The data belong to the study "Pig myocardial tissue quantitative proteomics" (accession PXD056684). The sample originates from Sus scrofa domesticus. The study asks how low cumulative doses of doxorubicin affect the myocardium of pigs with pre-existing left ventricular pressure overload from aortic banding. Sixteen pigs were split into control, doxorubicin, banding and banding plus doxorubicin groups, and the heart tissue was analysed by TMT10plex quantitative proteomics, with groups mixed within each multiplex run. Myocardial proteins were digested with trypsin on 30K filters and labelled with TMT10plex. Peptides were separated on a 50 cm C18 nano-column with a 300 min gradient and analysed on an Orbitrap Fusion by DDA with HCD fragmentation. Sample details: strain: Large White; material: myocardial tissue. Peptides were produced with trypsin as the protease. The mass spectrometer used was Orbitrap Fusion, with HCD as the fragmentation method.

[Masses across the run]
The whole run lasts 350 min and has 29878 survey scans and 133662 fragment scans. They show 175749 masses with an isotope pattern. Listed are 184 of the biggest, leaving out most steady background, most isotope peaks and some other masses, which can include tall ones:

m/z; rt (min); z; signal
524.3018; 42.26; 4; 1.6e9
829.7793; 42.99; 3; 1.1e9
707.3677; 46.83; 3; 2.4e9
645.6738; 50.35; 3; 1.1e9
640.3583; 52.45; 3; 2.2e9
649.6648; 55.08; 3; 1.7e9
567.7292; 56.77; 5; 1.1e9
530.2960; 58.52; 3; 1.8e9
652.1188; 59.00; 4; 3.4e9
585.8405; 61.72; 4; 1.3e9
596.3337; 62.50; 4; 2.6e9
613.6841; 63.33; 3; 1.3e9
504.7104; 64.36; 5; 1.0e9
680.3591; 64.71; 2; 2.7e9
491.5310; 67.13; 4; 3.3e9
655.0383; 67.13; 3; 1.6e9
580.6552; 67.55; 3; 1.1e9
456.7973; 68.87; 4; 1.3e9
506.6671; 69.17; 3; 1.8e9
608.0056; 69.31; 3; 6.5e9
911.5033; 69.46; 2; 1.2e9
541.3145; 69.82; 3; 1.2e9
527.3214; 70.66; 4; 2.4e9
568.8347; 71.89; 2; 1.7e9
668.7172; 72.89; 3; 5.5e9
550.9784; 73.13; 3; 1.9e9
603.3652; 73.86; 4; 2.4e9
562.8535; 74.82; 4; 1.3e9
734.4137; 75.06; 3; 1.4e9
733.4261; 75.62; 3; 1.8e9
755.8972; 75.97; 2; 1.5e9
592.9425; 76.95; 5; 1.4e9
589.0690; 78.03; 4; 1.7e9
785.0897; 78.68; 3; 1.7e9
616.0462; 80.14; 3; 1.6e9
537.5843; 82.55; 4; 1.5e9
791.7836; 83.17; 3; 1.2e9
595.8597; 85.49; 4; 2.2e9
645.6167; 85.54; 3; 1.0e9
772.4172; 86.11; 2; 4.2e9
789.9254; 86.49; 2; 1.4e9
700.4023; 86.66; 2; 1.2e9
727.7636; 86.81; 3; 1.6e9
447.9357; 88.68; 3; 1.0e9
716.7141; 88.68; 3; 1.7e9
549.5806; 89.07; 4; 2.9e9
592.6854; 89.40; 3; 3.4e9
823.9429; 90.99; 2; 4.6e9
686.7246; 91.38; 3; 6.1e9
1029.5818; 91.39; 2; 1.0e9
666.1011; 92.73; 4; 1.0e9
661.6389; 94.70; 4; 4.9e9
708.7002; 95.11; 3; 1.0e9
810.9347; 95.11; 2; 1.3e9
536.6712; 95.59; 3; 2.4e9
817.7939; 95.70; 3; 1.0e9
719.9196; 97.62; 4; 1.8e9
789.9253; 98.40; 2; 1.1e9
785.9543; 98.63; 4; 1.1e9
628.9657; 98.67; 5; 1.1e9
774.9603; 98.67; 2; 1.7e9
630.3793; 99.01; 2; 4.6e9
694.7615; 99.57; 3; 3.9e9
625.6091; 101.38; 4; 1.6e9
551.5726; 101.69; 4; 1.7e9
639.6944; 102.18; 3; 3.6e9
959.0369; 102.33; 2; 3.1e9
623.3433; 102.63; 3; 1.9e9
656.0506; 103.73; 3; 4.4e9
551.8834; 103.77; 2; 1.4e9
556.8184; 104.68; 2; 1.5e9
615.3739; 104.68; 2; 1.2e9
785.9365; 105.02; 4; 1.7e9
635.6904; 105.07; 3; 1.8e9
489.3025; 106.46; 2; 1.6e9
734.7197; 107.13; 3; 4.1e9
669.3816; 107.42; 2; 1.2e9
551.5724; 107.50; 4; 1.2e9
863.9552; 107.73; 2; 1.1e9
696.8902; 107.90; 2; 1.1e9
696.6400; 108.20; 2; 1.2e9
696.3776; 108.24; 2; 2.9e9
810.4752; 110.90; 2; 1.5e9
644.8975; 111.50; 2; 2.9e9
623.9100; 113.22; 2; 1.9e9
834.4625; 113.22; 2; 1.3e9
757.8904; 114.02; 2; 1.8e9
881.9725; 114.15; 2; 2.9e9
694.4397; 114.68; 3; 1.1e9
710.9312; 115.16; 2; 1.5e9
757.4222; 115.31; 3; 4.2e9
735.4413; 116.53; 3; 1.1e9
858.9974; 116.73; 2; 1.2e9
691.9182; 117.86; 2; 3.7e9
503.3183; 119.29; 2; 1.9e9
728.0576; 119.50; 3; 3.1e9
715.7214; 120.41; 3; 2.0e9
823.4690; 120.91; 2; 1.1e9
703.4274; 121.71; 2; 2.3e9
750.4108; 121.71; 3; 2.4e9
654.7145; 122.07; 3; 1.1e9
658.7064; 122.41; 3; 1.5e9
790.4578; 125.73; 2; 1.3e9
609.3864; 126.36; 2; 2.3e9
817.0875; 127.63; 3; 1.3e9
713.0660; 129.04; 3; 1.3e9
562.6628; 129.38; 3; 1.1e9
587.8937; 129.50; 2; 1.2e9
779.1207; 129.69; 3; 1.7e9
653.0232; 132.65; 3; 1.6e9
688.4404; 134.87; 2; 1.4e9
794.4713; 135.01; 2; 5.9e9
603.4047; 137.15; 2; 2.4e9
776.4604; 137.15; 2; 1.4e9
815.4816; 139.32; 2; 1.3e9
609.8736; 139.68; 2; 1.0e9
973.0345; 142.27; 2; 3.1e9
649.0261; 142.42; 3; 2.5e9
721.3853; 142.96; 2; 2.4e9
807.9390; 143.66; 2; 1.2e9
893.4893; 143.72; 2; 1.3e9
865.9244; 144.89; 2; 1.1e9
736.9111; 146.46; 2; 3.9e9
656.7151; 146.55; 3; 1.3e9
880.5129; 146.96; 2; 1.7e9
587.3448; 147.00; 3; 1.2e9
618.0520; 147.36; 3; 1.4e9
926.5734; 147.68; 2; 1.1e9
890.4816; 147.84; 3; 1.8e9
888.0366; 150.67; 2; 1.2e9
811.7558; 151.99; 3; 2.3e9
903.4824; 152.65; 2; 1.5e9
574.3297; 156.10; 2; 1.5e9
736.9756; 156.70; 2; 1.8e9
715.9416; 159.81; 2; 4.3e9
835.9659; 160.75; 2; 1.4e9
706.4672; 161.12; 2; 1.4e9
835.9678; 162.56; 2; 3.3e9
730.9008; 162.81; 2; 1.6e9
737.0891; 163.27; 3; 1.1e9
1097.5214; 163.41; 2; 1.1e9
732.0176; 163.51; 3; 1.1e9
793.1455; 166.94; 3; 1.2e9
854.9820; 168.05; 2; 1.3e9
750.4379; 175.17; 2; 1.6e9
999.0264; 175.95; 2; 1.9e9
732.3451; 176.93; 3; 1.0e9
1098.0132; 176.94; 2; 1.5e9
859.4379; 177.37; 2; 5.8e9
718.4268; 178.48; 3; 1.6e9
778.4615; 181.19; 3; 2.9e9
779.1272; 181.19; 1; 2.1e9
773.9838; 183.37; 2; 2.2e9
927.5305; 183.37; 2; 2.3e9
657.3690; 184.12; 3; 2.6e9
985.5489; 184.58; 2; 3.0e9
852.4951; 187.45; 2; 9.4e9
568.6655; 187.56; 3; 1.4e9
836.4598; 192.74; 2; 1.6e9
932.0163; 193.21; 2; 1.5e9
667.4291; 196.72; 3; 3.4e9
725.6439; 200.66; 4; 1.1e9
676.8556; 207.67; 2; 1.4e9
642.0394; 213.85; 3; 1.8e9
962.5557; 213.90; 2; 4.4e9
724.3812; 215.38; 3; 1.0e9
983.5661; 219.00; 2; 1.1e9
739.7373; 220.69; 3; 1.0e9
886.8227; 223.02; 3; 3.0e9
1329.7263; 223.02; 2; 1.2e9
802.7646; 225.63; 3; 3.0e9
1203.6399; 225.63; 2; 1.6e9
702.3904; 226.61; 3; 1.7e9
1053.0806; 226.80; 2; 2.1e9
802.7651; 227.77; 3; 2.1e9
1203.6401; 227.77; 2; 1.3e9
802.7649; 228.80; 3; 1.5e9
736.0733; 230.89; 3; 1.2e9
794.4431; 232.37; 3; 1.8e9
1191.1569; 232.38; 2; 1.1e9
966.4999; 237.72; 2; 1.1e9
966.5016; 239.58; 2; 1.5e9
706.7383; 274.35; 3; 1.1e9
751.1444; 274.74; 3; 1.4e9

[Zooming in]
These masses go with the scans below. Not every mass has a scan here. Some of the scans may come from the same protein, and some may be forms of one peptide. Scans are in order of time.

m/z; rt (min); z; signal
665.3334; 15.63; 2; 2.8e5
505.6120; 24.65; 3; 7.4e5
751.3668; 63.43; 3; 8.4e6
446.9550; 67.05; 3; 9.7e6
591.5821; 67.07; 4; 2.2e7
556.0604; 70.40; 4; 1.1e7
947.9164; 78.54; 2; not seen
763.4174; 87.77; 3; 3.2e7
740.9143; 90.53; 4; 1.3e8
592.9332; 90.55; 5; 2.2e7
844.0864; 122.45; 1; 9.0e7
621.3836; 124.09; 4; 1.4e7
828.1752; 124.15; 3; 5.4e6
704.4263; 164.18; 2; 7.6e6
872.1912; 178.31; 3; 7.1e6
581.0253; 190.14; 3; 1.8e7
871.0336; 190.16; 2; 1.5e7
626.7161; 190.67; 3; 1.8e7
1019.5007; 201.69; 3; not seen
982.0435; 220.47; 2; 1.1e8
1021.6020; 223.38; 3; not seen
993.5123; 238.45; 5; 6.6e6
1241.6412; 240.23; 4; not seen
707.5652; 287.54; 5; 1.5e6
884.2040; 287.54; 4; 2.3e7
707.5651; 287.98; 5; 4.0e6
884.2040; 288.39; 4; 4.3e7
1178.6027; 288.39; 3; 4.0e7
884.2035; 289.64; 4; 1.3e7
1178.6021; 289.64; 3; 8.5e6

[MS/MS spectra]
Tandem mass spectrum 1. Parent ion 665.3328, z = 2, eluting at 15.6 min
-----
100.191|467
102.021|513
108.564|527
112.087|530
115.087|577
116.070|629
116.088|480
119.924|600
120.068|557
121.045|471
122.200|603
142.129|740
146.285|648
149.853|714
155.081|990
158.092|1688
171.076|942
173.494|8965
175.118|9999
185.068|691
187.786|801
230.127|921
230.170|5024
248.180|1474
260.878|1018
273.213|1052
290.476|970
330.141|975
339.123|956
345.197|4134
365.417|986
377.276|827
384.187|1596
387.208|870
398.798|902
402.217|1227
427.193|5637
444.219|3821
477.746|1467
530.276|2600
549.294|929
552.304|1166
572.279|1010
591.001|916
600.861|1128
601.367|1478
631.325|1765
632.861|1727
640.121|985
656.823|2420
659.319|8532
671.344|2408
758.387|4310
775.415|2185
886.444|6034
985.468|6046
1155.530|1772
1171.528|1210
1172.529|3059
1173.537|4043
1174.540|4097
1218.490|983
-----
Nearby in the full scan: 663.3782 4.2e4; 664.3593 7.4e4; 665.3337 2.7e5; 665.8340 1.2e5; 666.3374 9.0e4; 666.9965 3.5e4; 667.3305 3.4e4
Best candidate: [TMT6plex]-DGQEVQPGDR
Estimated confidence: 99%
From: Titin (A0A8D1CN76)
Peak labels:
* 112.087 = imm. R-NH3
* 155.081 = internal PG
* 158.092 = y1-NH3
* 175.118 = y1
* 230.170 = intact tag
* 330.141 = y3-NH3
* 345.197 = b1
* 402.217 = b2
* 427.193 = y4-NH3
* 444.219 = y4
* 530.276 = b3
* 572.279 = y5
* 631.325 = a4
* 656.823 = precursor-NH3++
* 659.319 = b4
* 671.344 = y6
* 758.387 = b5
* 886.444 = b6
* 985.468 = y9

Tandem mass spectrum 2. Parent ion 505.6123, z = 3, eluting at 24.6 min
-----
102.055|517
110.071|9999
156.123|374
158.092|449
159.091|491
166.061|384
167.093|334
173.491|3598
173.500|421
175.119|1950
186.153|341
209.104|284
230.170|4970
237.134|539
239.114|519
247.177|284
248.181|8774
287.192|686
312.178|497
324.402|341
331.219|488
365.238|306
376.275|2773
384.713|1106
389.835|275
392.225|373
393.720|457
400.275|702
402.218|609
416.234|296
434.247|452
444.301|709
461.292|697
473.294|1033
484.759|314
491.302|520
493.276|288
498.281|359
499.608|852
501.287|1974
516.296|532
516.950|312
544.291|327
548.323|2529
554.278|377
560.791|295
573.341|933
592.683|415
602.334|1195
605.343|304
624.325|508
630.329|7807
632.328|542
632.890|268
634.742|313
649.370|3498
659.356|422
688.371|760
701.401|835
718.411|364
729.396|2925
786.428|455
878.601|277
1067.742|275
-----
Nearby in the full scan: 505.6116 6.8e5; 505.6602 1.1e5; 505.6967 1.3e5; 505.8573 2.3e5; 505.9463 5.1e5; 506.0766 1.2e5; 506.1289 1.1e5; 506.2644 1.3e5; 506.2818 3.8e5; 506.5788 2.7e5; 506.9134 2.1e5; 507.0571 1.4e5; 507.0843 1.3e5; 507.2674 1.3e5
Best candidate: [TMT6plex]-DGVEVHTGDK[TMT6plex]
Estimated confidence: 98%
From: Titin (A0A8D1CN76)
Peak labels:
* 102.055 = imm. E
* 110.071 = imm. H
* 230.170 = intact tag
* 237.134 = internal VH
* 239.114 = internal HT
* 376.275 = y1
* 384.713 = y5-H2O++
* 393.720 = y5++
* 402.218 = b2
* 434.247 = y6-H2O++
* 473.294 = a3
* 491.302 = y2
* 499.608 = precursor-H2O+++
* 501.287 = b3
* 548.323 = y3
* 602.334 = a4
* 630.329 = b4
* 649.370 = y4
* 701.401 = a5
* 729.396 = b5
* 786.428 = y5

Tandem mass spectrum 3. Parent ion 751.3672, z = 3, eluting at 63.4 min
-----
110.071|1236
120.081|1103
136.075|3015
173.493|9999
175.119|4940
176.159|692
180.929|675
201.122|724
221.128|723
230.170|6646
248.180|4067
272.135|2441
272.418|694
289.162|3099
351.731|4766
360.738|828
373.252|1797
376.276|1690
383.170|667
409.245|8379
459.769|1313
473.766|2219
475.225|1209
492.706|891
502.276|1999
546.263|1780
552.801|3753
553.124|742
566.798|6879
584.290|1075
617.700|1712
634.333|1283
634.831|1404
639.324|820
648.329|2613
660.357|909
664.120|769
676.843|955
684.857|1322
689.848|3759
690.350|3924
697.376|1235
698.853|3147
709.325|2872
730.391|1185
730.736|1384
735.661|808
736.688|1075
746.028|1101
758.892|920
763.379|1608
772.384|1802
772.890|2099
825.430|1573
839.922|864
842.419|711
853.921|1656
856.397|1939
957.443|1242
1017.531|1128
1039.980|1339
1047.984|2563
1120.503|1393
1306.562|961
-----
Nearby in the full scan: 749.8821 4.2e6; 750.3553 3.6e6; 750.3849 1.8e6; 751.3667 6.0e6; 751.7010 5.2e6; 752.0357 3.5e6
Best candidate: [TMT6plex]-K[TMT6plex]DDEGEYTFYAGENR
Estimated confidence: 99%
From: Titin (A0A8D1CN76)
Peak labels:
* 120.081 = imm. F
* 136.075 = imm. Y
* 175.119 = y1
* 230.170 = intact tag
* 272.135 = y2-NH3
* 289.162 = y2
* 351.731 = b2++
* 409.245 = b3++
* 473.766 = b4++
* 475.225 = y4
* 502.276 = b5++
* 546.263 = y5
* 566.798 = b6++
* 639.324 = b7-H2O++
* 648.329 = b7++
* 689.848 = b8-H2O++
* 690.350 = b8-H2O++ iso1
* 698.853 = b8++
* 709.325 = y6
* 763.379 = b9-H2O++
* 772.384 = b9++
* 772.890 = b9++ iso1
* 853.921 = b10++
* 856.397 = y7
* 957.443 = y8
* 1120.503 = y9
* 1306.562 = y11

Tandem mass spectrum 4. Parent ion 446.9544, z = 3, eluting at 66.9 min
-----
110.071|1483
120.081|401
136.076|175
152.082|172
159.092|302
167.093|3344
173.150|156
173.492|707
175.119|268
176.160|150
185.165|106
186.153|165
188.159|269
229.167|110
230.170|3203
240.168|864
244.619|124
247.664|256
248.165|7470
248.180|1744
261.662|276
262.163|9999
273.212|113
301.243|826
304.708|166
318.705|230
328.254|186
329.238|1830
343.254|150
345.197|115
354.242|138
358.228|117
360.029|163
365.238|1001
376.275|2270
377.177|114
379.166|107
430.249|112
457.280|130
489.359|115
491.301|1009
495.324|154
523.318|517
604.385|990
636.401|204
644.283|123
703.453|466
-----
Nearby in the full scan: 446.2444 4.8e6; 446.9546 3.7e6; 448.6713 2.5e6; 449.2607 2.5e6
Best candidate: [TMT6plex]-VH[Carbamidomethyl]IVIDK[TMT6plex]
Estimated confidence: 90%
From: Titin (A0A8D1CN76)
Peak labels:
* 110.071 = imm. H
* 230.170 = intact tag
* 262.163 = b2++
* 301.243 = a1
* 318.705 = b3++
* 329.238 = b1
* 376.275 = y1
* 491.301 = y2
* 495.324 = a2
* 523.318 = b2
* 604.385 = y3
* 636.401 = b3
* 703.453 = y4

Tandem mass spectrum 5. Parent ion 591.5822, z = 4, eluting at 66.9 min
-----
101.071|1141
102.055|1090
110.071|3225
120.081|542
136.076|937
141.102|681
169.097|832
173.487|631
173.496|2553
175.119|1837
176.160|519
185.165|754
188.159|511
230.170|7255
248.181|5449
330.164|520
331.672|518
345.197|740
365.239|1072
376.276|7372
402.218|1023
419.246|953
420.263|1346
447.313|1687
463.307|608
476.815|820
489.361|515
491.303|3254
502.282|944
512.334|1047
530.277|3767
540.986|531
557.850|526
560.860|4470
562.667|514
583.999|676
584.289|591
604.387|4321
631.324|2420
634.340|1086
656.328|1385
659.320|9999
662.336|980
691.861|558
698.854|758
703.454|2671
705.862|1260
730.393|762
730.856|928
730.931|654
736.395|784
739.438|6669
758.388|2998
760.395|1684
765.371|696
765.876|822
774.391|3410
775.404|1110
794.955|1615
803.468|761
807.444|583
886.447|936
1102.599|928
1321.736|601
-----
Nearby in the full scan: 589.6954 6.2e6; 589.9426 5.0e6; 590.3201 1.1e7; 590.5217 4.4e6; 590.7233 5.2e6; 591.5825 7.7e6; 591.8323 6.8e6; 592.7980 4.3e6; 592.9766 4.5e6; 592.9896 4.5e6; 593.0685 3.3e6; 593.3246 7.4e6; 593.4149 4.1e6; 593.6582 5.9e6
Compared with scan 4, the neutral mass is about 1024.46 Da heavier. The peaks in common include scan 4's y1, y2, y3 and y4. Moved by the same mass, divided by the ion's charge: scan 4's b2++ to 774.391 (b12++ here).
Best candidate: [TMT6plex]-DGQEVQPGDRVHIVIDK[TMT6plex]
Estimated confidence: 99%
From: Titin (A0A8D1CN76)
Peak labels:
* 101.071 = imm. Q
* 102.055 = imm. E
* 110.071 = imm. H
* 230.170 = intact tag
* 345.197 = b1
* 376.276 = y1
* 402.218 = b2
* 491.303 = y2
* 502.282 = a3
* 530.277 = b3
* 604.387 = y3
* 631.324 = a4
* 656.328 = b10++
* 659.320 = b4
* 662.336 = internal PGDRVH
* 703.454 = y4
* 705.862 = b11++
* 730.393 = a5
* 730.931 = y11-NH3++
* 739.438 = y11++
* 758.388 = b5
* 765.876 = b12-NH3++
* 774.391 = b12++
* 794.955 = y12-NH3++
* 803.468 = y12++
* 886.447 = b6

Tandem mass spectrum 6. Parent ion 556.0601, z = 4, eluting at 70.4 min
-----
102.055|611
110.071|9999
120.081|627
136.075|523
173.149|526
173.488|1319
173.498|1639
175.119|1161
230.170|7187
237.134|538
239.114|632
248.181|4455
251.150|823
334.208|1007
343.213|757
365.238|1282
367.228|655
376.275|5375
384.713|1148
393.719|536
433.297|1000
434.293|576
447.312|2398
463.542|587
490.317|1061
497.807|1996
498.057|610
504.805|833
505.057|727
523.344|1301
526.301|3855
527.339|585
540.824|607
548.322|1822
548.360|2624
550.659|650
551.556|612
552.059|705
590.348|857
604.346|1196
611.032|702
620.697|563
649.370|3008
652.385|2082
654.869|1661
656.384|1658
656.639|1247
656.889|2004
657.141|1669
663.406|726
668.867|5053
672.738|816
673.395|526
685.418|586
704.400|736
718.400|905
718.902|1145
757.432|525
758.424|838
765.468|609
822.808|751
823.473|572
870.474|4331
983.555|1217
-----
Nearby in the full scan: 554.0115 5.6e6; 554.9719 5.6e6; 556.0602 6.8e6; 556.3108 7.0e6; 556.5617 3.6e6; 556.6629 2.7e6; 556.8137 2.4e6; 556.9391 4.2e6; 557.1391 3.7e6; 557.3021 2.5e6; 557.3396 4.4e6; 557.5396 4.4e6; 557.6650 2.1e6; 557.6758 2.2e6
Relative to scan 2, the neutral mass is about 706.40 Da heavier. Recurring here: scan 2's y1, y3, y4 and y5++.
Best candidate: [TMT6plex]-WYK[TMT6plex]DGVEVHTGDK[TMT6plex]
Estimated confidence: 99%
From: Titin (A0A8D1CN76)
Peak labels:
* 102.055 = imm. E
* 110.071 = imm. H
* 136.075 = imm. Y
* 230.170 = intact tag
* 376.275 = y1
* 384.713 = y5-H2O++
* 393.719 = y5++
* 526.301 = b4++
* 548.322 = y3
* 551.556 = precursor-H2O++++
* 604.346 = b6++
* 649.370 = y4
* 668.867 = b7++
* 718.400 = b8++
* 718.902 = b8++ iso1

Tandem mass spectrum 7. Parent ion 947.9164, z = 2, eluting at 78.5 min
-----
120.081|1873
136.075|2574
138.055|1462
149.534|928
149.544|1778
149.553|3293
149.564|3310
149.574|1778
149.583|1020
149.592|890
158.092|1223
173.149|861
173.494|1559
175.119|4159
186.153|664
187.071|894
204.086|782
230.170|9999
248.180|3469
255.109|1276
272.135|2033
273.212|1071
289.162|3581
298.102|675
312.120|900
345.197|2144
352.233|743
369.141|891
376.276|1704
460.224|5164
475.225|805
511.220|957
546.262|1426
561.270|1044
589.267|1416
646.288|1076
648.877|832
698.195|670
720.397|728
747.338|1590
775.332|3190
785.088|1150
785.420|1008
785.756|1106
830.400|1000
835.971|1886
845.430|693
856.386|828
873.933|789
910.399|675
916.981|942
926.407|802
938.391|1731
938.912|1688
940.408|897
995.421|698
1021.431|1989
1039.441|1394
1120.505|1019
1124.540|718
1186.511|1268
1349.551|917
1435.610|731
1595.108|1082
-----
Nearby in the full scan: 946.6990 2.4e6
Compared with scan 3, the neutral mass is about 357.26 Da lighter. Recurring here: that scan's y1, y2, y4, y5, y7 and y9.
Best candidate: [TMT6plex]-DDEGEYTFYAGENR
Estimated confidence: 99%
From: Titin (A0A8D1CN76)
Peak labels:
* 120.081 = imm. F
* 136.075 = imm. Y
* 158.092 = y1-NH3
* 175.119 = y1
* 187.071 = internal EG
* 230.170 = intact tag
* 272.135 = y2-NH3
* 289.162 = y2
* 345.197 = b1
* 460.224 = b2
* 475.225 = y4
* 546.262 = y5
* 561.270 = a3
* 589.267 = b3
* 646.288 = b4
* 747.338 = a5
* 775.332 = b5
* 856.386 = y7
* 910.399 = a6
* 938.391 = b6
* 938.912 = precursor-H2O++
* 940.408 = y8-NH3
* 1021.431 = b7-H2O
* 1039.441 = b7
* 1120.505 = y9
* 1186.511 = b8
* 1435.610 = y12

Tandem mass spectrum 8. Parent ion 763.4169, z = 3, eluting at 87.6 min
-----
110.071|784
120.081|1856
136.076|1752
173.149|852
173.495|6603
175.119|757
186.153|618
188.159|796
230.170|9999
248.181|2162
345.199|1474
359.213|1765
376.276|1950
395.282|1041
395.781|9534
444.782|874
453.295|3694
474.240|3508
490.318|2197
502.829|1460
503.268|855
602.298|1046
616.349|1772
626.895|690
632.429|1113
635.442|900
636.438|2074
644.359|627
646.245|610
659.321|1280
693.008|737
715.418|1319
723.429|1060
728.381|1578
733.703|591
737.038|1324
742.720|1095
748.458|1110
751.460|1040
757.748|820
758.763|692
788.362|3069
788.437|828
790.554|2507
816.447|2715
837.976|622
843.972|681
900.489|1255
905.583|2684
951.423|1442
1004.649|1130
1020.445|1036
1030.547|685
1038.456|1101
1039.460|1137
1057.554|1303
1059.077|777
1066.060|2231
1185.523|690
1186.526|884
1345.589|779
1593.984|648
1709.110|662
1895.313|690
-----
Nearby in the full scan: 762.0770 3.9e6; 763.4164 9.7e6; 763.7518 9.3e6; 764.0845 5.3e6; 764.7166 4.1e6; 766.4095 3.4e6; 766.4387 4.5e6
Best candidate: [TMT6plex]-EDQGEYSFVVDGK[TMT6plex]K[TMT6plex]
Estimated confidence: 99%
From: Titin (A0A8D1CN76)
Peak labels:
* 120.081 = imm. F
* 136.076 = imm. Y
* 230.170 = intact tag
* 359.213 = b1
* 376.276 = y1
* 395.781 = y3++
* 444.782 = y4-NH3++
* 453.295 = y4++
* 474.240 = b2
* 502.829 = y5++
* 602.298 = b3
* 659.321 = b4
* 757.748 = precursor-NH3+++
* 788.362 = b5
* 790.554 = y3
* 843.972 = y11++
* 905.583 = y4
* 951.423 = b6
* 1004.649 = y5
* 1020.445 = b7-H2O
* 1038.456 = b7
* 1039.460 = b7 iso1
* 1185.523 = b8
* 1186.526 = b8 iso1

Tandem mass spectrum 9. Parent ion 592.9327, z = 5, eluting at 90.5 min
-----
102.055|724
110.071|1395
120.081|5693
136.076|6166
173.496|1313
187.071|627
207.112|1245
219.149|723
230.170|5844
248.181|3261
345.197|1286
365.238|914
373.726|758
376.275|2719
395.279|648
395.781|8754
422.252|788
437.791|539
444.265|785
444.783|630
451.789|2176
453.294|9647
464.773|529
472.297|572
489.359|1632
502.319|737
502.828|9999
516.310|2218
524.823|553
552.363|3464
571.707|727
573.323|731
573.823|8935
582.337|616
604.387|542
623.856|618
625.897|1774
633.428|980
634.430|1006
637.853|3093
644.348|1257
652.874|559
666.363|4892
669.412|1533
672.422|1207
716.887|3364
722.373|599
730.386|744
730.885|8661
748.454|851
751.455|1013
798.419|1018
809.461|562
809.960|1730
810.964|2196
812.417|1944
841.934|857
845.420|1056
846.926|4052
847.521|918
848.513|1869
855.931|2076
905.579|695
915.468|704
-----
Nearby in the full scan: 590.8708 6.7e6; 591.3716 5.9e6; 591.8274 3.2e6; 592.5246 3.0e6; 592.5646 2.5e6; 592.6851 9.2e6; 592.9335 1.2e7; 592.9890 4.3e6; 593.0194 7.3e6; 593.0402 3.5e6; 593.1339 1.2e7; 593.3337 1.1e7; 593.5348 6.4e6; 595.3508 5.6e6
Relative to scan 8, this peptide measures about 672.40 Da heavier. Recurring here: scan 8's y1, y3++, y4, y4++ and y5++.
Best candidate: [TMT6plex]-DVTK[TMT6plex]EDQGEYSFVVDGK[TMT6plex]K[TMT6plex]
Estimated confidence: 99%
From: Titin (A0A8D1CN76)
Peak labels:
* 102.055 = imm. E
* 120.081 = imm. F
* 136.076 = imm. Y
* 187.071 = internal GE
* 230.170 = intact tag
* 345.197 = b1
* 376.275 = y1
* 395.781 = y3++
* 444.265 = b2
* 444.783 = y4-NH3++
* 451.789 = b4++
* 453.294 = y4++
* 502.828 = y5++
* 516.310 = b5++
* 552.363 = y6++
* 573.823 = b6++
* 625.897 = y7++
* 637.853 = b7++
* 666.363 = b8++
* 669.412 = y8++
* 722.373 = b9-NH3++
* 730.885 = b9++
* 812.417 = b10++
* 846.926 = b11-H2O++
* 855.931 = b11++
* 905.579 = y4

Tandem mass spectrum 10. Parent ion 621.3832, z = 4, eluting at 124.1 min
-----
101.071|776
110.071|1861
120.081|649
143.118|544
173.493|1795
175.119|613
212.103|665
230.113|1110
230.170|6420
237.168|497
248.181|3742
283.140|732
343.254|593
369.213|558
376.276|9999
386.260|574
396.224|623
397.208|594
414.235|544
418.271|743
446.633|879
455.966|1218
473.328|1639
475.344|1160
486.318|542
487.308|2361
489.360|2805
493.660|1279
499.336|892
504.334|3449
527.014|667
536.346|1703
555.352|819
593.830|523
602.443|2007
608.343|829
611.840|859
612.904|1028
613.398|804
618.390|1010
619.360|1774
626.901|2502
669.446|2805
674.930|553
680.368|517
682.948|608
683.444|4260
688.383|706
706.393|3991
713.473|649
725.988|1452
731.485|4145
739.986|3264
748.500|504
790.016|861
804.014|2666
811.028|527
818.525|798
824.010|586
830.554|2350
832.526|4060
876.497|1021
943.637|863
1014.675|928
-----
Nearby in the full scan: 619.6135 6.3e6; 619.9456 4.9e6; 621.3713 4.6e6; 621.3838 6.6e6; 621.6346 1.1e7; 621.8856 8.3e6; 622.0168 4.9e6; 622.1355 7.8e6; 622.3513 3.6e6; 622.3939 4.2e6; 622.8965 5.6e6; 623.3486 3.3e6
Best candidate: [TMT6plex]-MK[TMT6plex]PRPIAILQGLSDQK[TMT6plex]
Estimated confidence: 99%
From: Titin (A0A8D1CN76)
Peak labels:
* 101.071 = imm. Q
* 230.170 = intact tag
* 376.276 = y1
* 418.271 = b7+++
* 455.966 = b8+++
* 486.318 = b4++
* 487.308 = y2-NH3
* 493.660 = b9+++
* 504.334 = y2
* 536.346 = b10+++
* 555.352 = b11+++
* 618.390 = b7-NH3++
* 619.360 = y3
* 626.901 = b7++
* 674.930 = b8-NH3++
* 683.444 = b8++
* 688.383 = y4-H2O
* 706.393 = y4
* 739.986 = b9++
* 804.014 = b10++
* 824.010 = b11-NH3++
* 832.526 = b11++
* 876.497 = y6

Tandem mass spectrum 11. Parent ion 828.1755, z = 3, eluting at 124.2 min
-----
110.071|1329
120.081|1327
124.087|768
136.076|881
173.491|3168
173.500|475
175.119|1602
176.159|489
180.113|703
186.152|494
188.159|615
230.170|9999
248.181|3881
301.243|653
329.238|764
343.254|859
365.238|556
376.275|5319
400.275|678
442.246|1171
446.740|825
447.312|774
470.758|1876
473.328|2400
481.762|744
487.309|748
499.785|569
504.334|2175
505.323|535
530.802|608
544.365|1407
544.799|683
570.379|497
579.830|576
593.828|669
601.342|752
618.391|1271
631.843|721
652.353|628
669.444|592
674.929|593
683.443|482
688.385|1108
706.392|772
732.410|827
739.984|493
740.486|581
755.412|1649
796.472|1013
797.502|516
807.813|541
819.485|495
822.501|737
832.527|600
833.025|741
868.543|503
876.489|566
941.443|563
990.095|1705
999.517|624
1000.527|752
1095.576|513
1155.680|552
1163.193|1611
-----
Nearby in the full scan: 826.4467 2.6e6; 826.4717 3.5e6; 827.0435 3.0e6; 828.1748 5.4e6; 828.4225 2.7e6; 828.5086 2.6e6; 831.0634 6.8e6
The same neutral mass as scan 10, at another charge and at about the same time. Recurring here: that scan's b8++, b9++, b11++, y1, y2, y4 and y6.
Best candidate: [TMT6plex]-MK[TMT6plex]PRPIAILQGLSDQK[TMT6plex]
Estimated confidence: 90%
From: Titin (A0A8D1CN76)
Peak labels:
* 230.170 = intact tag
* 376.275 = y1
* 487.309 = y2-NH3
* 504.334 = y2
* 618.391 = b7-NH3++
* 674.929 = b8-NH3++
* 683.443 = b8++
* 688.385 = y4-H2O
* 706.392 = y4
* 739.984 = b9++
* 740.486 = b9++ iso1
* 822.501 = precursor-NH3+++
* 832.527 = b11++
* 833.025 = b11++ iso1
* 876.489 = y6
* 990.095 = b14++

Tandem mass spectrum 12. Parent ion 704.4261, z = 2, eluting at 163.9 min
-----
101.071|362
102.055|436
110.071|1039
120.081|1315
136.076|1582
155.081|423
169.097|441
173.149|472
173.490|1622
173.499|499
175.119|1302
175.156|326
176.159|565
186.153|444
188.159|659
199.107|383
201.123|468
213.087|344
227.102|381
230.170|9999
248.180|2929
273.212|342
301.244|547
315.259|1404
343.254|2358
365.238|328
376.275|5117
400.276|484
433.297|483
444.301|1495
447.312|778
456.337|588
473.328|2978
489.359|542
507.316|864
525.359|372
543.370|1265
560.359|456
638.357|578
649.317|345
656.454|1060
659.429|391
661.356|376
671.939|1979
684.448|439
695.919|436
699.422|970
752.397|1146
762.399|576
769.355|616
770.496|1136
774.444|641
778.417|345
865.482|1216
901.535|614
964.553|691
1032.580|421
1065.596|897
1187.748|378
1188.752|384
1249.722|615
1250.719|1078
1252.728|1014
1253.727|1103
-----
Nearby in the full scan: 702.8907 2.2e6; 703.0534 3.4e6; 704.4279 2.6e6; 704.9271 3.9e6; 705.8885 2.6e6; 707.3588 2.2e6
Best candidate: [TMT6plex]-LTVLNMMK[TMT6plex]
Estimated confidence: 99%
From: Titin (A0A8D1CN76)
Peak labels:
* 230.170 = intact tag
* 315.259 = a1
* 343.254 = b1
* 376.275 = y1
* 444.301 = b2
* 507.316 = y2
* 525.359 = b3-H2O
* 543.370 = b3
* 638.357 = y3
* 656.454 = b4
* 695.919 = precursor-NH3++
* 752.397 = y4
* 770.496 = b5
* 865.482 = y5
* 901.535 = b6
* 964.553 = y6
* 1032.580 = b7
* 1065.596 = y7

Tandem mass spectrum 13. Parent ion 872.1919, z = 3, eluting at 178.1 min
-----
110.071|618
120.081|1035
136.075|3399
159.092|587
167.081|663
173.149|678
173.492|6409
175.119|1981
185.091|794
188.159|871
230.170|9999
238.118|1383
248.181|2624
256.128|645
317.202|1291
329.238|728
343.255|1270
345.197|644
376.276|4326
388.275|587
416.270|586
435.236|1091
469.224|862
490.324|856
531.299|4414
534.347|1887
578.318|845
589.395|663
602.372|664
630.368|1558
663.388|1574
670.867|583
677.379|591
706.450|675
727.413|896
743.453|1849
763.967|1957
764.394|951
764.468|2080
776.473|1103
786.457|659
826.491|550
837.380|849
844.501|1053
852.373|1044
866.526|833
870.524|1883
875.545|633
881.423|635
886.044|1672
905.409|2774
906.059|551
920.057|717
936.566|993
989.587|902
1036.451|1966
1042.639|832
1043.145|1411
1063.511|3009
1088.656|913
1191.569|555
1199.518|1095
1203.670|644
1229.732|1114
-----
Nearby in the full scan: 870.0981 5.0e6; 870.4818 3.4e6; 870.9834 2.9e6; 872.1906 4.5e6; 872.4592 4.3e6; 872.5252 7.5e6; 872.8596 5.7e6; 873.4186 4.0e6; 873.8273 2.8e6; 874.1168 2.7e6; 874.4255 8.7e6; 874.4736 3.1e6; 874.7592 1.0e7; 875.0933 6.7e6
Best candidate: [TMT6plex]-SVDVITPLK[TMT6plex]DVNVIEGTK[TMT6plex]
Estimated confidence: 99%
From: Titin (A0A8D1CN76)
Peak labels:
* 230.170 = intact tag
* 317.202 = b1
* 376.276 = y1
* 388.275 = a2
* 416.270 = b2
* 531.299 = b3
* 534.347 = y3
* 602.372 = a4
* 630.368 = b4
* 663.388 = y4
* 706.450 = b9++
* 743.453 = b5
* 763.967 = b10++
* 764.468 = b10++ iso1
* 776.473 = y5
* 826.491 = b6-H2O
* 844.501 = b6
* 866.526 = precursor-NH3+++
* 870.524 = b12++
* 875.545 = y6
* 886.044 = y12++
* 920.057 = b13++
* 936.566 = y13++
* 989.587 = y7
* 1042.639 = y15++
* 1043.145 = y15++ iso1
* 1088.656 = y8

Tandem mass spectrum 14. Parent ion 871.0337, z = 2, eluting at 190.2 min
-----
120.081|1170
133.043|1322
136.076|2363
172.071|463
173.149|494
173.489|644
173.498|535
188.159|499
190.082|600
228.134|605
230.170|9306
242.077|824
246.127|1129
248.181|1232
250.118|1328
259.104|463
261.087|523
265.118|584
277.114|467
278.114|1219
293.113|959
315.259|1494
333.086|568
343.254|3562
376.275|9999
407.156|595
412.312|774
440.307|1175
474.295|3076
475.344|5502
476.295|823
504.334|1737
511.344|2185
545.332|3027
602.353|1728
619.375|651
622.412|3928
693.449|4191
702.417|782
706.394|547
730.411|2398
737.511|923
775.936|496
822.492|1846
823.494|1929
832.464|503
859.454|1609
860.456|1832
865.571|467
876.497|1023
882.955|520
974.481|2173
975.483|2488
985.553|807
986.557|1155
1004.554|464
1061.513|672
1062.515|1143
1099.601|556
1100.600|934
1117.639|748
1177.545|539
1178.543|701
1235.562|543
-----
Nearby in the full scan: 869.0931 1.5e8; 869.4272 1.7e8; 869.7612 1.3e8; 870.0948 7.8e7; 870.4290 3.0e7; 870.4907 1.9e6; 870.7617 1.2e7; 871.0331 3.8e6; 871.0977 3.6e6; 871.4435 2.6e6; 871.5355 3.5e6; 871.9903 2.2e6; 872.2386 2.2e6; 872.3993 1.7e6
Against scan 10, this peptide measures about 741.45 Da lighter. The peaks in common include scan 10's y1, y2, y4 and y6.
Best candidate: [TMT6plex]-PIAILQGLSDQK[TMT6plex]
Estimated confidence: 98%
From: Titin (A0A8D1CN76)
Peak labels:
* 230.170 = intact tag
* 376.275 = y1
* 412.312 = a2
* 440.307 = b2
* 504.334 = y2
* 511.344 = b3
* 706.394 = y4
* 737.511 = b5
* 865.571 = b6
* 876.497 = y6
* 1004.554 = y7
* 1117.639 = y8

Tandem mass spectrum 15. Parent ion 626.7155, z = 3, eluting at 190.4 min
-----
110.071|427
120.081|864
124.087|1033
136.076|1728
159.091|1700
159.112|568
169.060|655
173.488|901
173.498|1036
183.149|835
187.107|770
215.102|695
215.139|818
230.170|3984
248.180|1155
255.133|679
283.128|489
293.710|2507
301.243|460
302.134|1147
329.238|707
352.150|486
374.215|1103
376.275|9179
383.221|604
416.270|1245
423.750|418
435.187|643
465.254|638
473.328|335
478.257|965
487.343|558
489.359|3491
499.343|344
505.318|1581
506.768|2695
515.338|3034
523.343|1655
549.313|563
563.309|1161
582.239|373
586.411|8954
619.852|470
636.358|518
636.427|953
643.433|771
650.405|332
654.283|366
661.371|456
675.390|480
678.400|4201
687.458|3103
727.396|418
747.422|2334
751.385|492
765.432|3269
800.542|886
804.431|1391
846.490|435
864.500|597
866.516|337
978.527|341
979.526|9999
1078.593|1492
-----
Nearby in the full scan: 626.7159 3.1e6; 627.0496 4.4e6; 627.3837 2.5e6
Best candidate: [TMT6plex]-VSVYSVDVITPLK[TMT6plex]
Estimated confidence: 99%
From: Titin (A0A8D1CN76)
Peak labels:
* 136.076 = imm. Y
* 159.112 = internal SV-CO
* 187.107 = internal SV
* 215.102 = internal VD
* 215.139 = internal IT
* 230.170 = intact tag
* 293.710 = y3++
* 301.243 = a1
* 302.134 = internal SVD
* 329.238 = b1
* 376.275 = y1
* 416.270 = b2
* 487.343 = a3
* 489.359 = y2
* 515.338 = b3
* 586.411 = y3
* 650.405 = a4
* 678.400 = b4
* 687.458 = y4
* 747.422 = b5-H2O
* 765.432 = b5
* 800.542 = y5
* 846.490 = b6-H2O
* 864.500 = b6
* 979.526 = b7
* 1078.593 = b8

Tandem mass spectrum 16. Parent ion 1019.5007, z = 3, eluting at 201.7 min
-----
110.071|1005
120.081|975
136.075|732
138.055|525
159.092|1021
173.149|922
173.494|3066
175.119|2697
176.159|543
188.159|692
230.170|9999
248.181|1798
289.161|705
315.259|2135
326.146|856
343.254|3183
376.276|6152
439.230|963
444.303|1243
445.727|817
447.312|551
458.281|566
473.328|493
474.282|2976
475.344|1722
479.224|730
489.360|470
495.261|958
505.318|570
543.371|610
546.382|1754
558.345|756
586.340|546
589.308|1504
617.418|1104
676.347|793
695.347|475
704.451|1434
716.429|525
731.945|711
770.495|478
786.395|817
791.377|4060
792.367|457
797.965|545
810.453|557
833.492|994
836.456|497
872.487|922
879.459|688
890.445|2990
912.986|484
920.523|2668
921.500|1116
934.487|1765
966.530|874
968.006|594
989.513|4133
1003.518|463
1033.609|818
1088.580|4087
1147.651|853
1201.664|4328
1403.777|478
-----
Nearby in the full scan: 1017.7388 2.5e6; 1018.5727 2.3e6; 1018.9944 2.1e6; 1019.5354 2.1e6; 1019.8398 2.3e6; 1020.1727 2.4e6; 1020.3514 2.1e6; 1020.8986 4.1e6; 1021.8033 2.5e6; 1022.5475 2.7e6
Best candidate: [TMT6plex]-LTVLNMMK[TMT6plex]DDEGEYTFYAGENR picked at isotope +2
Estimated confidence: 70%
From: Titin (A0A8D1CN76), if the peptide is right
Peak labels:
* 120.081 = imm. F
* 136.075 = imm. Y
* 175.119 = y1
* 230.170 = intact tag
* 289.161 = y2
* 315.259 = a1
* 343.254 = b1
* 444.303 = b2
* 479.224 = y8++
* 543.371 = b3
* 770.495 = b5
* 810.453 = b10++
* 968.006 = b13++

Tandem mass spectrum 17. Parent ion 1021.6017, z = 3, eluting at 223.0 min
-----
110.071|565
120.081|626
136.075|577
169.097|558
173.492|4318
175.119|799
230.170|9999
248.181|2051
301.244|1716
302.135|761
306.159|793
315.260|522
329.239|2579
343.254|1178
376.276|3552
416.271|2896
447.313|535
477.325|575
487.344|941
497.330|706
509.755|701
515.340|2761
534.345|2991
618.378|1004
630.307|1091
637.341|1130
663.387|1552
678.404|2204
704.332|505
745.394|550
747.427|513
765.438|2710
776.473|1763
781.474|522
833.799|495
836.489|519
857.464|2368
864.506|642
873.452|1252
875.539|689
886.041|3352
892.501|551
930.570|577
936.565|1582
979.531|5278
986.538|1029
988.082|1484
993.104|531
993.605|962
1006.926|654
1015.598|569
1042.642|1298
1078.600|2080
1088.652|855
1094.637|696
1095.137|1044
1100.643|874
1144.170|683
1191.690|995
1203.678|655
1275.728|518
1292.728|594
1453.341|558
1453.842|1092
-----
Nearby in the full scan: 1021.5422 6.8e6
Relative to scan 13, this peptide measures about 448.23 Da heavier. Recurring here: scan 13's y3, y4, y5, y6, y8, y12++, y13++ and y15++. Shifted by that mass: that scan's b1 to 765.438 (b5 here), b2 to 864.506 (b6 here), b3 to 979.531 (b7 here), b4 to 1078.600 (b8 here), b5 to 1191.690 (b9 here).
Best candidate: [TMT6plex]-VSVYSVDVITPLK[TMT6plex]DVNVIEGTK[TMT6plex]
Estimated confidence: 99%
From: Titin (A0A8D1CN76)
Peak labels:
* 136.075 = imm. Y
* 230.170 = intact tag
* 301.244 = a1
* 302.135 = internal SVD
* 329.239 = b1
* 376.276 = y1
* 416.271 = b2
* 477.325 = y2
* 487.344 = a3
* 497.330 = b3-H2O
* 515.340 = b3
* 534.345 = y3
* 663.387 = y4
* 678.404 = b4
* 747.427 = b5-H2O
* 765.438 = b5
* 776.473 = y5
* 864.506 = b6
* 875.539 = y6
* 886.041 = y12++
* 930.570 = b13++
* 936.565 = y13++
* 979.531 = b7
* 988.082 = b14++
* 993.104 = y14++
* 993.605 = y14++ iso1
* 1015.598 = precursor-H2O+++
* 1042.642 = y15++
* 1078.600 = b8
* 1088.652 = y8
* 1094.637 = b16++
* 1095.137 = b16++ iso1
* 1144.170 = b17++
* 1191.690 = b9
* 1203.678 = y9
* 1292.728 = b10

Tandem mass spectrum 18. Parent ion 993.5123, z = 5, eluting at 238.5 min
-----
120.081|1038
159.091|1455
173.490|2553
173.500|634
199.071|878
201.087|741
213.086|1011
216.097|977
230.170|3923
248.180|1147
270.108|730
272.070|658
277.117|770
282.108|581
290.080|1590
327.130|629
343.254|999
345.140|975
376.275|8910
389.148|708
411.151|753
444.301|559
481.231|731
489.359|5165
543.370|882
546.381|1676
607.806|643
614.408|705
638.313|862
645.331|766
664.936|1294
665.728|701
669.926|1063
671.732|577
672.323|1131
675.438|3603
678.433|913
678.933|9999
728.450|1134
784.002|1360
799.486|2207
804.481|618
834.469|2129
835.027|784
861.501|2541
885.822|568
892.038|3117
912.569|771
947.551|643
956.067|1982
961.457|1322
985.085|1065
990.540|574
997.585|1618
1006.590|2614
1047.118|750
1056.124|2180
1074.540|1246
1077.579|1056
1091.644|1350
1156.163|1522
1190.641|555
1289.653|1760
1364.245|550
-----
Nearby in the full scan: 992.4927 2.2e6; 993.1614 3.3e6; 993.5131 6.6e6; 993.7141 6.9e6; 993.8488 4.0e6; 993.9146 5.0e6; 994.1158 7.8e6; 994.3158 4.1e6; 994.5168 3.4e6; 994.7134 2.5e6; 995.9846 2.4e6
Best candidate: [TMT6plex]-LTVAGGAISK[TMT6plex]PLTDQTVAESQEAVFEC[Carbamidomethyl]EVANPDSEGEWLK[TMT6plex]
Estimated confidence: 99%
From: Titin (A0A8D1CN76)
Peak labels:
* 120.081 = imm. F
* 159.091 = imm. W
* 201.087 = internal AE
* 213.086 = internal PD
* 216.097 = internal SQ
* 230.170 = intact tag
* 272.070 = internal EC[Carbamidomethyl]-H2O
* 277.117 = internal FE
* 290.080 = internal EC[Carbamidomethyl]
* 327.130 = internal NPD
* 343.254 = b1
* 345.140 = internal TDQ
* 376.275 = y1
* 389.148 = internal C[Carbamidomethyl]EV
* 444.301 = b2
* 489.359 = y2
* 543.370 = b3
* 614.408 = b4
* 645.331 = y9++
* 669.926 = b10-H2O++
* 675.438 = y3
* 678.933 = b10++
* 728.450 = b6
* 784.002 = b12++
* 799.486 = b7
* 804.481 = y4
* 861.501 = y5
* 892.038 = b14++
* 912.569 = b8
* 947.551 = b15-NH3++
* 956.067 = b15++
* 990.540 = y6
* 997.585 = b16-H2O++
* 1006.590 = b16++
* 1047.118 = b17-H2O++
* 1056.124 = b17++
* 1077.579 = y7
* 1091.644 = b18++
* 1156.163 = b19++
* 1289.653 = y9
Looks chimeric with: [TMT6plex]-WNTDNTLGTEIAIEDQIC[Carbamidomethyl]QGLK[TMT6plex] (3+, m/z 993.18): y3 546.381, y5 834.469, b6 961.457, b7 1074.540, y8 1190.641

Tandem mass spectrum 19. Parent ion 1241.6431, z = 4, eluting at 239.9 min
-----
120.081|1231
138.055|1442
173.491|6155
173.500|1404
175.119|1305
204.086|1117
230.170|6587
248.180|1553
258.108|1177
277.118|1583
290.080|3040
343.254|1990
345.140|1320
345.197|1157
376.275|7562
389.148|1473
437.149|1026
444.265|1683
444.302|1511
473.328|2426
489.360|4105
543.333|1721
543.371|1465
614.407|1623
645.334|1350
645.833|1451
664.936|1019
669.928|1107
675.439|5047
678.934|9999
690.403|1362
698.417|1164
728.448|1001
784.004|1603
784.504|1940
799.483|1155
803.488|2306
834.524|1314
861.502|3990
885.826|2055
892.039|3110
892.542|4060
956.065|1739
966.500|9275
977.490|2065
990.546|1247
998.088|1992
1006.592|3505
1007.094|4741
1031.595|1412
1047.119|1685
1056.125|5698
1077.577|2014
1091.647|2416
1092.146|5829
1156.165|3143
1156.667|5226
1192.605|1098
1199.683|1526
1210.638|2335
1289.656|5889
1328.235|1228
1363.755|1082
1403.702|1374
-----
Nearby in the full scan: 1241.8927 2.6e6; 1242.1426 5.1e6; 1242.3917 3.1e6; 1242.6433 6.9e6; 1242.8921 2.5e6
Same neutral mass as scan 18, in a different charge state. Shared peaks include scan 18's y1, y2, y3, y5, y6, y7, y9 and y9++.
Best candidate: [TMT6plex]-LTVAGGAISK[TMT6plex]PLTDQTVAESQEAVFEC[Carbamidomethyl]EVANPDSEGEWLK[TMT6plex]
Estimated confidence: 99%
From: Titin (A0A8D1CN76)
Peak labels:
* 120.081 = imm. F
* 230.170 = intact tag
* 258.108 = internal QE
* 277.118 = internal FE
* 290.080 = internal EC[Carbamidomethyl]
* 343.254 = b1
* 345.140 = internal TDQ
* 376.275 = y1
* 389.148 = internal C[Carbamidomethyl]EV
* 437.149 = internal FEC[Carbamidomethyl]
* 444.302 = b2
* 489.360 = y2
* 543.371 = b3
* 614.407 = b4
* 645.334 = y9++
* 645.833 = y9++ iso1
* 669.928 = b10-H2O++
* 675.439 = y3
* 678.934 = b10++
* 728.448 = b6
* 784.004 = b12++
* 784.504 = b12++ iso1
* 799.483 = b7
* 834.524 = b13++
* 861.502 = y5
* 892.039 = b14++
* 892.542 = b14++ iso1
* 956.065 = b15++
* 990.546 = y6
* 998.088 = b16-NH3++
* 1006.592 = b16++
* 1007.094 = b16++ iso1
* 1047.119 = b17-H2O++
* 1056.125 = b17++
* 1077.577 = y7
* 1091.647 = b18++
* 1092.146 = b18++ iso1
* 1156.165 = b19++
* 1156.667 = b19++ iso1
* 1192.605 = y8
* 1199.683 = b20++
* 1289.656 = y9
* 1328.235 = b22++
* 1363.755 = b23++
* 1403.702 = y10

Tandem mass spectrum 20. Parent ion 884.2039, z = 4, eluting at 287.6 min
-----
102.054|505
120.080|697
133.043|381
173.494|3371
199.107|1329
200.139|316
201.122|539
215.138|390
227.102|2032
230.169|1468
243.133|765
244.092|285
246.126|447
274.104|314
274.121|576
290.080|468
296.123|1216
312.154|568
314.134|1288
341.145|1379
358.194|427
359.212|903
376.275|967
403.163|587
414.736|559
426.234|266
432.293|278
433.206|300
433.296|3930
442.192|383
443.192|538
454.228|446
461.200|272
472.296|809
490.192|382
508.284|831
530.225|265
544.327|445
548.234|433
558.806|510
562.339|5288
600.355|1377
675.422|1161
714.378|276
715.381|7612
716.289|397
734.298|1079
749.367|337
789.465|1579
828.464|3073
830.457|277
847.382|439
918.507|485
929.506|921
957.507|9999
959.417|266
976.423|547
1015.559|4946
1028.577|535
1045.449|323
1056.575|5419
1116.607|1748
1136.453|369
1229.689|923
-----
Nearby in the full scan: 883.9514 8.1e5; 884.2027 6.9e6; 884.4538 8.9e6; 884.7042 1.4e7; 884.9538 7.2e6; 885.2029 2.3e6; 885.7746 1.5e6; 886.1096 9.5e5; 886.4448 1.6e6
Best candidate: [TMT6plex]-ELQDIEVPESFSGELEC[Carbamidomethyl]IITPENIEGK[TMT6plex]
Estimated confidence: 99%
From: Titin (A0A8D1CN76)
Peak labels:
* 102.054 = imm. E
* 120.080 = imm. F
* 133.043 = imm. C(cam)
* 199.107 = internal TP
* 215.138 = internal IT
* 227.102 = internal PE
* 230.169 = intact tag
* 243.133 = internal IE
* 244.092 = internal QD
* 246.126 = internal C[Carbamidomethyl]I-CO
* 274.104 = internal SGE
* 274.121 = internal C[Carbamidomethyl]I
* 290.080 = internal EC[Carbamidomethyl]
* 296.123 = internal PES-H2O
* 314.134 = internal PES
* 341.145 = internal PEN
* 359.212 = b1
* 376.275 = y1
* 403.163 = internal LEC[Carbamidomethyl]
* 433.296 = y2
* 442.192 = internal TPEN
* 454.228 = internal PENI
* 461.200 = internal PESF
* 472.296 = b2
* 508.284 = y7++
* 544.327 = y3-H2O
* 548.234 = internal PESFS
* 558.806 = y8++
* 562.339 = y3
* 600.355 = b3
* 675.422 = y4
* 715.381 = b4
* 789.465 = y5
* 828.464 = b5
* 918.507 = y6
* 929.506 = a6
* 957.507 = b6
* 1015.559 = y7
* 1028.577 = a7
* 1056.575 = b7
* 1116.607 = y8
* 1229.689 = y9

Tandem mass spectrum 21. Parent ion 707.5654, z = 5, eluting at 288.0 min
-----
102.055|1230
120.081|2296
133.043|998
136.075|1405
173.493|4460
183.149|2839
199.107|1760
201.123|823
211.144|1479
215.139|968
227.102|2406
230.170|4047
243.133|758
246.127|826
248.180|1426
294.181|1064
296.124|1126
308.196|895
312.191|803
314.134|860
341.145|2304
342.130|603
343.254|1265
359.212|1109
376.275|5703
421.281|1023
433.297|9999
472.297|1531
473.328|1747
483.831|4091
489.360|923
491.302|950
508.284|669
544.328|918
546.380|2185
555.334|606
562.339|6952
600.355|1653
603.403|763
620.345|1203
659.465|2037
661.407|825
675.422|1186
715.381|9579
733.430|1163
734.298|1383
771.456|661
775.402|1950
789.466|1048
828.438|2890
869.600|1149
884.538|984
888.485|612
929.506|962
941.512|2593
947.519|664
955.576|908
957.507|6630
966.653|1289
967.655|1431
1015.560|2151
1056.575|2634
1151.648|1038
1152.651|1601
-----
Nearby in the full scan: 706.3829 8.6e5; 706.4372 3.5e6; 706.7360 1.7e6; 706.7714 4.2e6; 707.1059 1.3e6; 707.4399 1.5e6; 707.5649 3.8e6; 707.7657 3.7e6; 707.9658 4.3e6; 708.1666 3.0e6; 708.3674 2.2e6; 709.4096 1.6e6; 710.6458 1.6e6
The same neutral mass as scan 20, at another charge and at about the same time. Shared peaks include scan 20's b7, y1, y2, y3, y4, y5, y7 and y7++.
Best candidate: [TMT6plex]-ELQDIEVPESFSGELEC[Carbamidomethyl]IITPENIEGK[TMT6plex]
Estimated confidence: 90%
From: Titin (A0A8D1CN76)
Peak labels:
* 102.055 = imm. E
* 120.081 = imm. F
* 133.043 = imm. C(cam)
* 199.107 = internal TP
* 215.139 = internal IT
* 227.102 = internal PE
* 230.170 = intact tag
* 243.133 = internal IE
* 294.181 = internal ITP-H2O
* 296.124 = internal PES-H2O
* 312.191 = internal ITP
* 314.134 = internal PES
* 341.145 = internal PEN
* 359.212 = b1
* 376.275 = y1
* 433.297 = y2
* 472.297 = b2
* 508.284 = y7++
* 544.328 = y3-H2O
* 562.339 = y3
* 600.355 = b3
* 675.422 = y4
* 715.381 = b4
* 771.456 = y5-H2O
* 789.466 = y5
* 957.507 = b6
* 1015.560 = y7
* 1056.575 = b7

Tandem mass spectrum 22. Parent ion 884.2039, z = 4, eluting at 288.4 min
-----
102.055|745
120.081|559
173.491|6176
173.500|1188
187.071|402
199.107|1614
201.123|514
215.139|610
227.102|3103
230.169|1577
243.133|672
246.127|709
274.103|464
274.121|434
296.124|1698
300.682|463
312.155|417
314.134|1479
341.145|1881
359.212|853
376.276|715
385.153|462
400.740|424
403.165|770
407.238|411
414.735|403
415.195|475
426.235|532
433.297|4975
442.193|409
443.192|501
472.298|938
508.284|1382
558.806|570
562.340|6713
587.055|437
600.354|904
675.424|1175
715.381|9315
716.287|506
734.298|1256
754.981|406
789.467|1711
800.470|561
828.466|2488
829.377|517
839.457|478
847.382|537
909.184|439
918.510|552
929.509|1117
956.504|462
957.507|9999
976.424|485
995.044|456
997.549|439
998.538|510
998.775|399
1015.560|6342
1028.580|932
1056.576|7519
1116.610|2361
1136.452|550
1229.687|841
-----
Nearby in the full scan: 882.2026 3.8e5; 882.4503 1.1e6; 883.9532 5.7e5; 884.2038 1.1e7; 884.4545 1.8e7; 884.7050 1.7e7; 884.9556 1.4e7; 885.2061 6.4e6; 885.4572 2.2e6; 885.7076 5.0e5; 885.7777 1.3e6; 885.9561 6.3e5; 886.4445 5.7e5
The same precursor as scan 20. Shared peaks include that scan's y4, y5, y6, y7, y7++, y8, y8++ and y9.
Best candidate: [TMT6plex]-ELQDIEVPESFSGELEC[Carbamidomethyl]IITPENIEGK[TMT6plex]
Estimated confidence: 99%
From: Titin (A0A8D1CN76)
Peak labels:
* 102.055 = imm. E
* 120.081 = imm. F
* 187.071 = internal GE
* 199.107 = internal TP
* 215.139 = internal IT
* 227.102 = internal PE
* 230.169 = intact tag
* 243.133 = internal IE
* 246.127 = internal C[Carbamidomethyl]I-CO
* 274.103 = internal SGE
* 274.121 = internal C[Carbamidomethyl]I
* 296.124 = internal PES-H2O
* 314.134 = internal PES
* 341.145 = internal PEN
* 359.212 = b1
* 376.276 = y1
* 385.153 = internal LEC[Carbamidomethyl]-H2O
* 403.165 = internal LEC[Carbamidomethyl]
* 433.297 = y2
* 442.193 = internal TPEN
* 472.298 = b2
* 508.284 = y7++
* 558.806 = y8++
* 562.340 = y3
* 600.354 = b3
* 675.424 = y4
* 715.381 = b4
* 789.467 = y5
* 800.470 = a5
* 828.466 = b5
* 918.510 = y6
* 929.509 = a6
* 957.507 = b6
* 997.549 = y7-H2O
* 998.538 = y7-NH3
* 1015.560 = y7
* 1028.580 = a7
* 1056.576 = b7
* 1116.610 = y8
* 1229.687 = y9

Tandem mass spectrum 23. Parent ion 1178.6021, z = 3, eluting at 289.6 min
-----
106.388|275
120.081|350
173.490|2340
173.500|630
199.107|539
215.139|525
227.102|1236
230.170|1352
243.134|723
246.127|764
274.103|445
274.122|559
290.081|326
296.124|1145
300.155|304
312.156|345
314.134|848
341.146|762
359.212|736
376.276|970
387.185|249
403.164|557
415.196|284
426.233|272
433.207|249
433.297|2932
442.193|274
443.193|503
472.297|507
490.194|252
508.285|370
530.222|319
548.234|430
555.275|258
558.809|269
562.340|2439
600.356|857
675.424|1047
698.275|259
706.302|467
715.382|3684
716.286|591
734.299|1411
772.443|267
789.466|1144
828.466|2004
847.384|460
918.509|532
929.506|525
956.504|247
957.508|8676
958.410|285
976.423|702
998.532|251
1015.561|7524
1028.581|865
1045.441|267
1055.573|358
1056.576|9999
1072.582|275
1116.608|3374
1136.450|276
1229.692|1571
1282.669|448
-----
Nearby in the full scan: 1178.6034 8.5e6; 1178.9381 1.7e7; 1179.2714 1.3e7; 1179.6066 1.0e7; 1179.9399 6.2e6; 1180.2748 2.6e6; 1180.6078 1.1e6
The same neutral mass as scan 20, at another charge, but 2 min later. Recurring here: that scan's y4, y5, y6, y7, y7++, y8, y8++ and y9.
Best candidate: [TMT6plex]-ELQDIEVPESFSGELEC[Carbamidomethyl]IITPENIEGK[TMT6plex]
Estimated confidence: 99%
From: Titin (A0A8D1CN76)
Peak labels:
* 120.081 = imm. F
* 199.107 = internal TP
* 215.139 = internal IT
* 227.102 = internal PE
* 230.170 = intact tag
* 243.134 = internal IE
* 246.127 = internal C[Carbamidomethyl]I-CO
* 274.103 = internal SGE
* 274.122 = internal C[Carbamidomethyl]I
* 290.081 = internal EC[Carbamidomethyl]
* 296.124 = internal PES-H2O
* 300.155 = internal GEL
* 314.134 = internal PES
* 341.146 = internal PEN
* 359.212 = b1
* 376.276 = y1
* 387.185 = internal SGEL
* 403.164 = internal LEC[Carbamidomethyl]
* 433.297 = y2
* 442.193 = internal TPEN
* 472.297 = b2
* 508.285 = y7++
* 548.234 = internal PESFS
* 558.809 = y8++
* 562.340 = y3
* 600.356 = b3
* 675.424 = y4
* 715.382 = b4
* 772.443 = y5-NH3
* 789.466 = y5
* 828.466 = b5
* 918.509 = y6
* 957.508 = b6
* 998.532 = y7-NH3
* 1015.561 = y7
* 1028.581 = a7
* 1056.576 = b7
* 1116.608 = y8
* 1229.692 = y9
* 1282.669 = b9

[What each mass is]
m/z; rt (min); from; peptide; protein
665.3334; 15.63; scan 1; [TMT6plex]-DGQEVQPGDR; Titin (A0A8D1CN76)
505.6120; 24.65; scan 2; [TMT6plex]-DGVEVHTGDK[TMT6plex]; Titin (A0A8D1CN76)
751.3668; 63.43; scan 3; [TMT6plex]-K[TMT6plex]DDEGEYTFYAGENR; Titin (A0A8D1CN76)
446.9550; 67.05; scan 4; [TMT6plex]-VH[Carbamidomethyl]IVIDK[TMT6plex]; Titin (A0A8D1CN76)
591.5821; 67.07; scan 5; [TMT6plex]-DGQEVQPGDRVHIVIDK[TMT6plex]; Titin (A0A8D1CN76)
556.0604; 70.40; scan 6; [TMT6plex]-WYK[TMT6plex]DGVEVHTGDK[TMT6plex]; Titin (A0A8D1CN76)
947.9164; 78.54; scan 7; [TMT6plex]-DDEGEYTFYAGENR; Titin (A0A8D1CN76)
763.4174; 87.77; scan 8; [TMT6plex]-EDQGEYSFVVDGK[TMT6plex]K[TMT6plex]; Titin (A0A8D1CN76)
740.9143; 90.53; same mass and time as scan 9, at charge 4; [TMT6plex]-DVTK[TMT6plex]EDQGEYSFVVDGK[TMT6plex]K[TMT6plex]; Titin (A0A8D1CN76)
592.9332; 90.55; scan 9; [TMT6plex]-DVTK[TMT6plex]EDQGEYSFVVDGK[TMT6plex]K[TMT6plex]; Titin (A0A8D1CN76)
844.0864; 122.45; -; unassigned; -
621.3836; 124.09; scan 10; [TMT6plex]-MK[TMT6plex]PRPIAILQGLSDQK[TMT6plex]; Titin (A0A8D1CN76)
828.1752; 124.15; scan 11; [TMT6plex]-MK[TMT6plex]PRPIAILQGLSDQK[TMT6plex]; Titin (A0A8D1CN76)
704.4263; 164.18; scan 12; [TMT6plex]-LTVLNMMK[TMT6plex]; Titin (A0A8D1CN76)
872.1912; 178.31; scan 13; [TMT6plex]-SVDVITPLK[TMT6plex]DVNVIEGTK[TMT6plex]; Titin (A0A8D1CN76)
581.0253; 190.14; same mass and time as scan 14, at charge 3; [TMT6plex]-PIAILQGLSDQK[TMT6plex]; Titin (A0A8D1CN76)
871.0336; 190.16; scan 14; [TMT6plex]-PIAILQGLSDQK[TMT6plex]; Titin (A0A8D1CN76)
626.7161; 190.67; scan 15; [TMT6plex]-VSVYSVDVITPLK[TMT6plex]; Titin (A0A8D1CN76)
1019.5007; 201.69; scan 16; [TMT6plex]-LTVLNMMK[TMT6plex]DDEGEYTFYAGENR picked at isotope +2 (uncertain); Titin (A0A8D1CN76), if the peptide is right
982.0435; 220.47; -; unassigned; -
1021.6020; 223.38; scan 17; [TMT6plex]-VSVYSVDVITPLK[TMT6plex]DVNVIEGTK[TMT6plex]; Titin (A0A8D1CN76)
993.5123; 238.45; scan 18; [TMT6plex]-LTVAGGAISK[TMT6plex]PLTDQTVAESQEAVFEC[Carbamidomethyl]EVANPDSEGEWLK[TMT6plex]; Titin (A0A8D1CN76)
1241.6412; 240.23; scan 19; [TMT6plex]-LTVAGGAISK[TMT6plex]PLTDQTVAESQEAVFEC[Carbamidomethyl]EVANPDSEGEWLK[TMT6plex]; Titin (A0A8D1CN76)
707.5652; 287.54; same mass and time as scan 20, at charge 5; [TMT6plex]-ELQDIEVPESFSGELEC[Carbamidomethyl]IITPENIEGK[TMT6plex]; Titin (A0A8D1CN76)
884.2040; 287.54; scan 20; [TMT6plex]-ELQDIEVPESFSGELEC[Carbamidomethyl]IITPENIEGK[TMT6plex]; Titin (A0A8D1CN76)
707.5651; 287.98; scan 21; [TMT6plex]-ELQDIEVPESFSGELEC[Carbamidomethyl]IITPENIEGK[TMT6plex]; Titin (A0A8D1CN76)
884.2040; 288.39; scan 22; [TMT6plex]-ELQDIEVPESFSGELEC[Carbamidomethyl]IITPENIEGK[TMT6plex]; Titin (A0A8D1CN76)
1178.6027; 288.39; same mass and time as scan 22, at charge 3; [TMT6plex]-ELQDIEVPESFSGELEC[Carbamidomethyl]IITPENIEGK[TMT6plex]; Titin (A0A8D1CN76)
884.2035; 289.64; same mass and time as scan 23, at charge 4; [TMT6plex]-ELQDIEVPESFSGELEC[Carbamidomethyl]IITPENIEGK[TMT6plex]; Titin (A0A8D1CN76)
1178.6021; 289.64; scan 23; [TMT6plex]-ELQDIEVPESFSGELEC[Carbamidomethyl]IITPENIEGK[TMT6plex]; Titin (A0A8D1CN76)

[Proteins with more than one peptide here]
- Scans 1, 2, 3, 4, 5, 6, 7, 8, 9, 10, 11, 12, 13, 14, 15, 17, 18, 19, 20, 21, 22 and 23: 17 peptides of Titin (A0A8D1CN76). These scans cover residues 2146-2158, 2211-2237, 2266-2283, 2290-2305, 2330-2346, 2379-2400, 2528-2549 and 2554-2593 of its 27023 residues. Scan 16 may belong here too.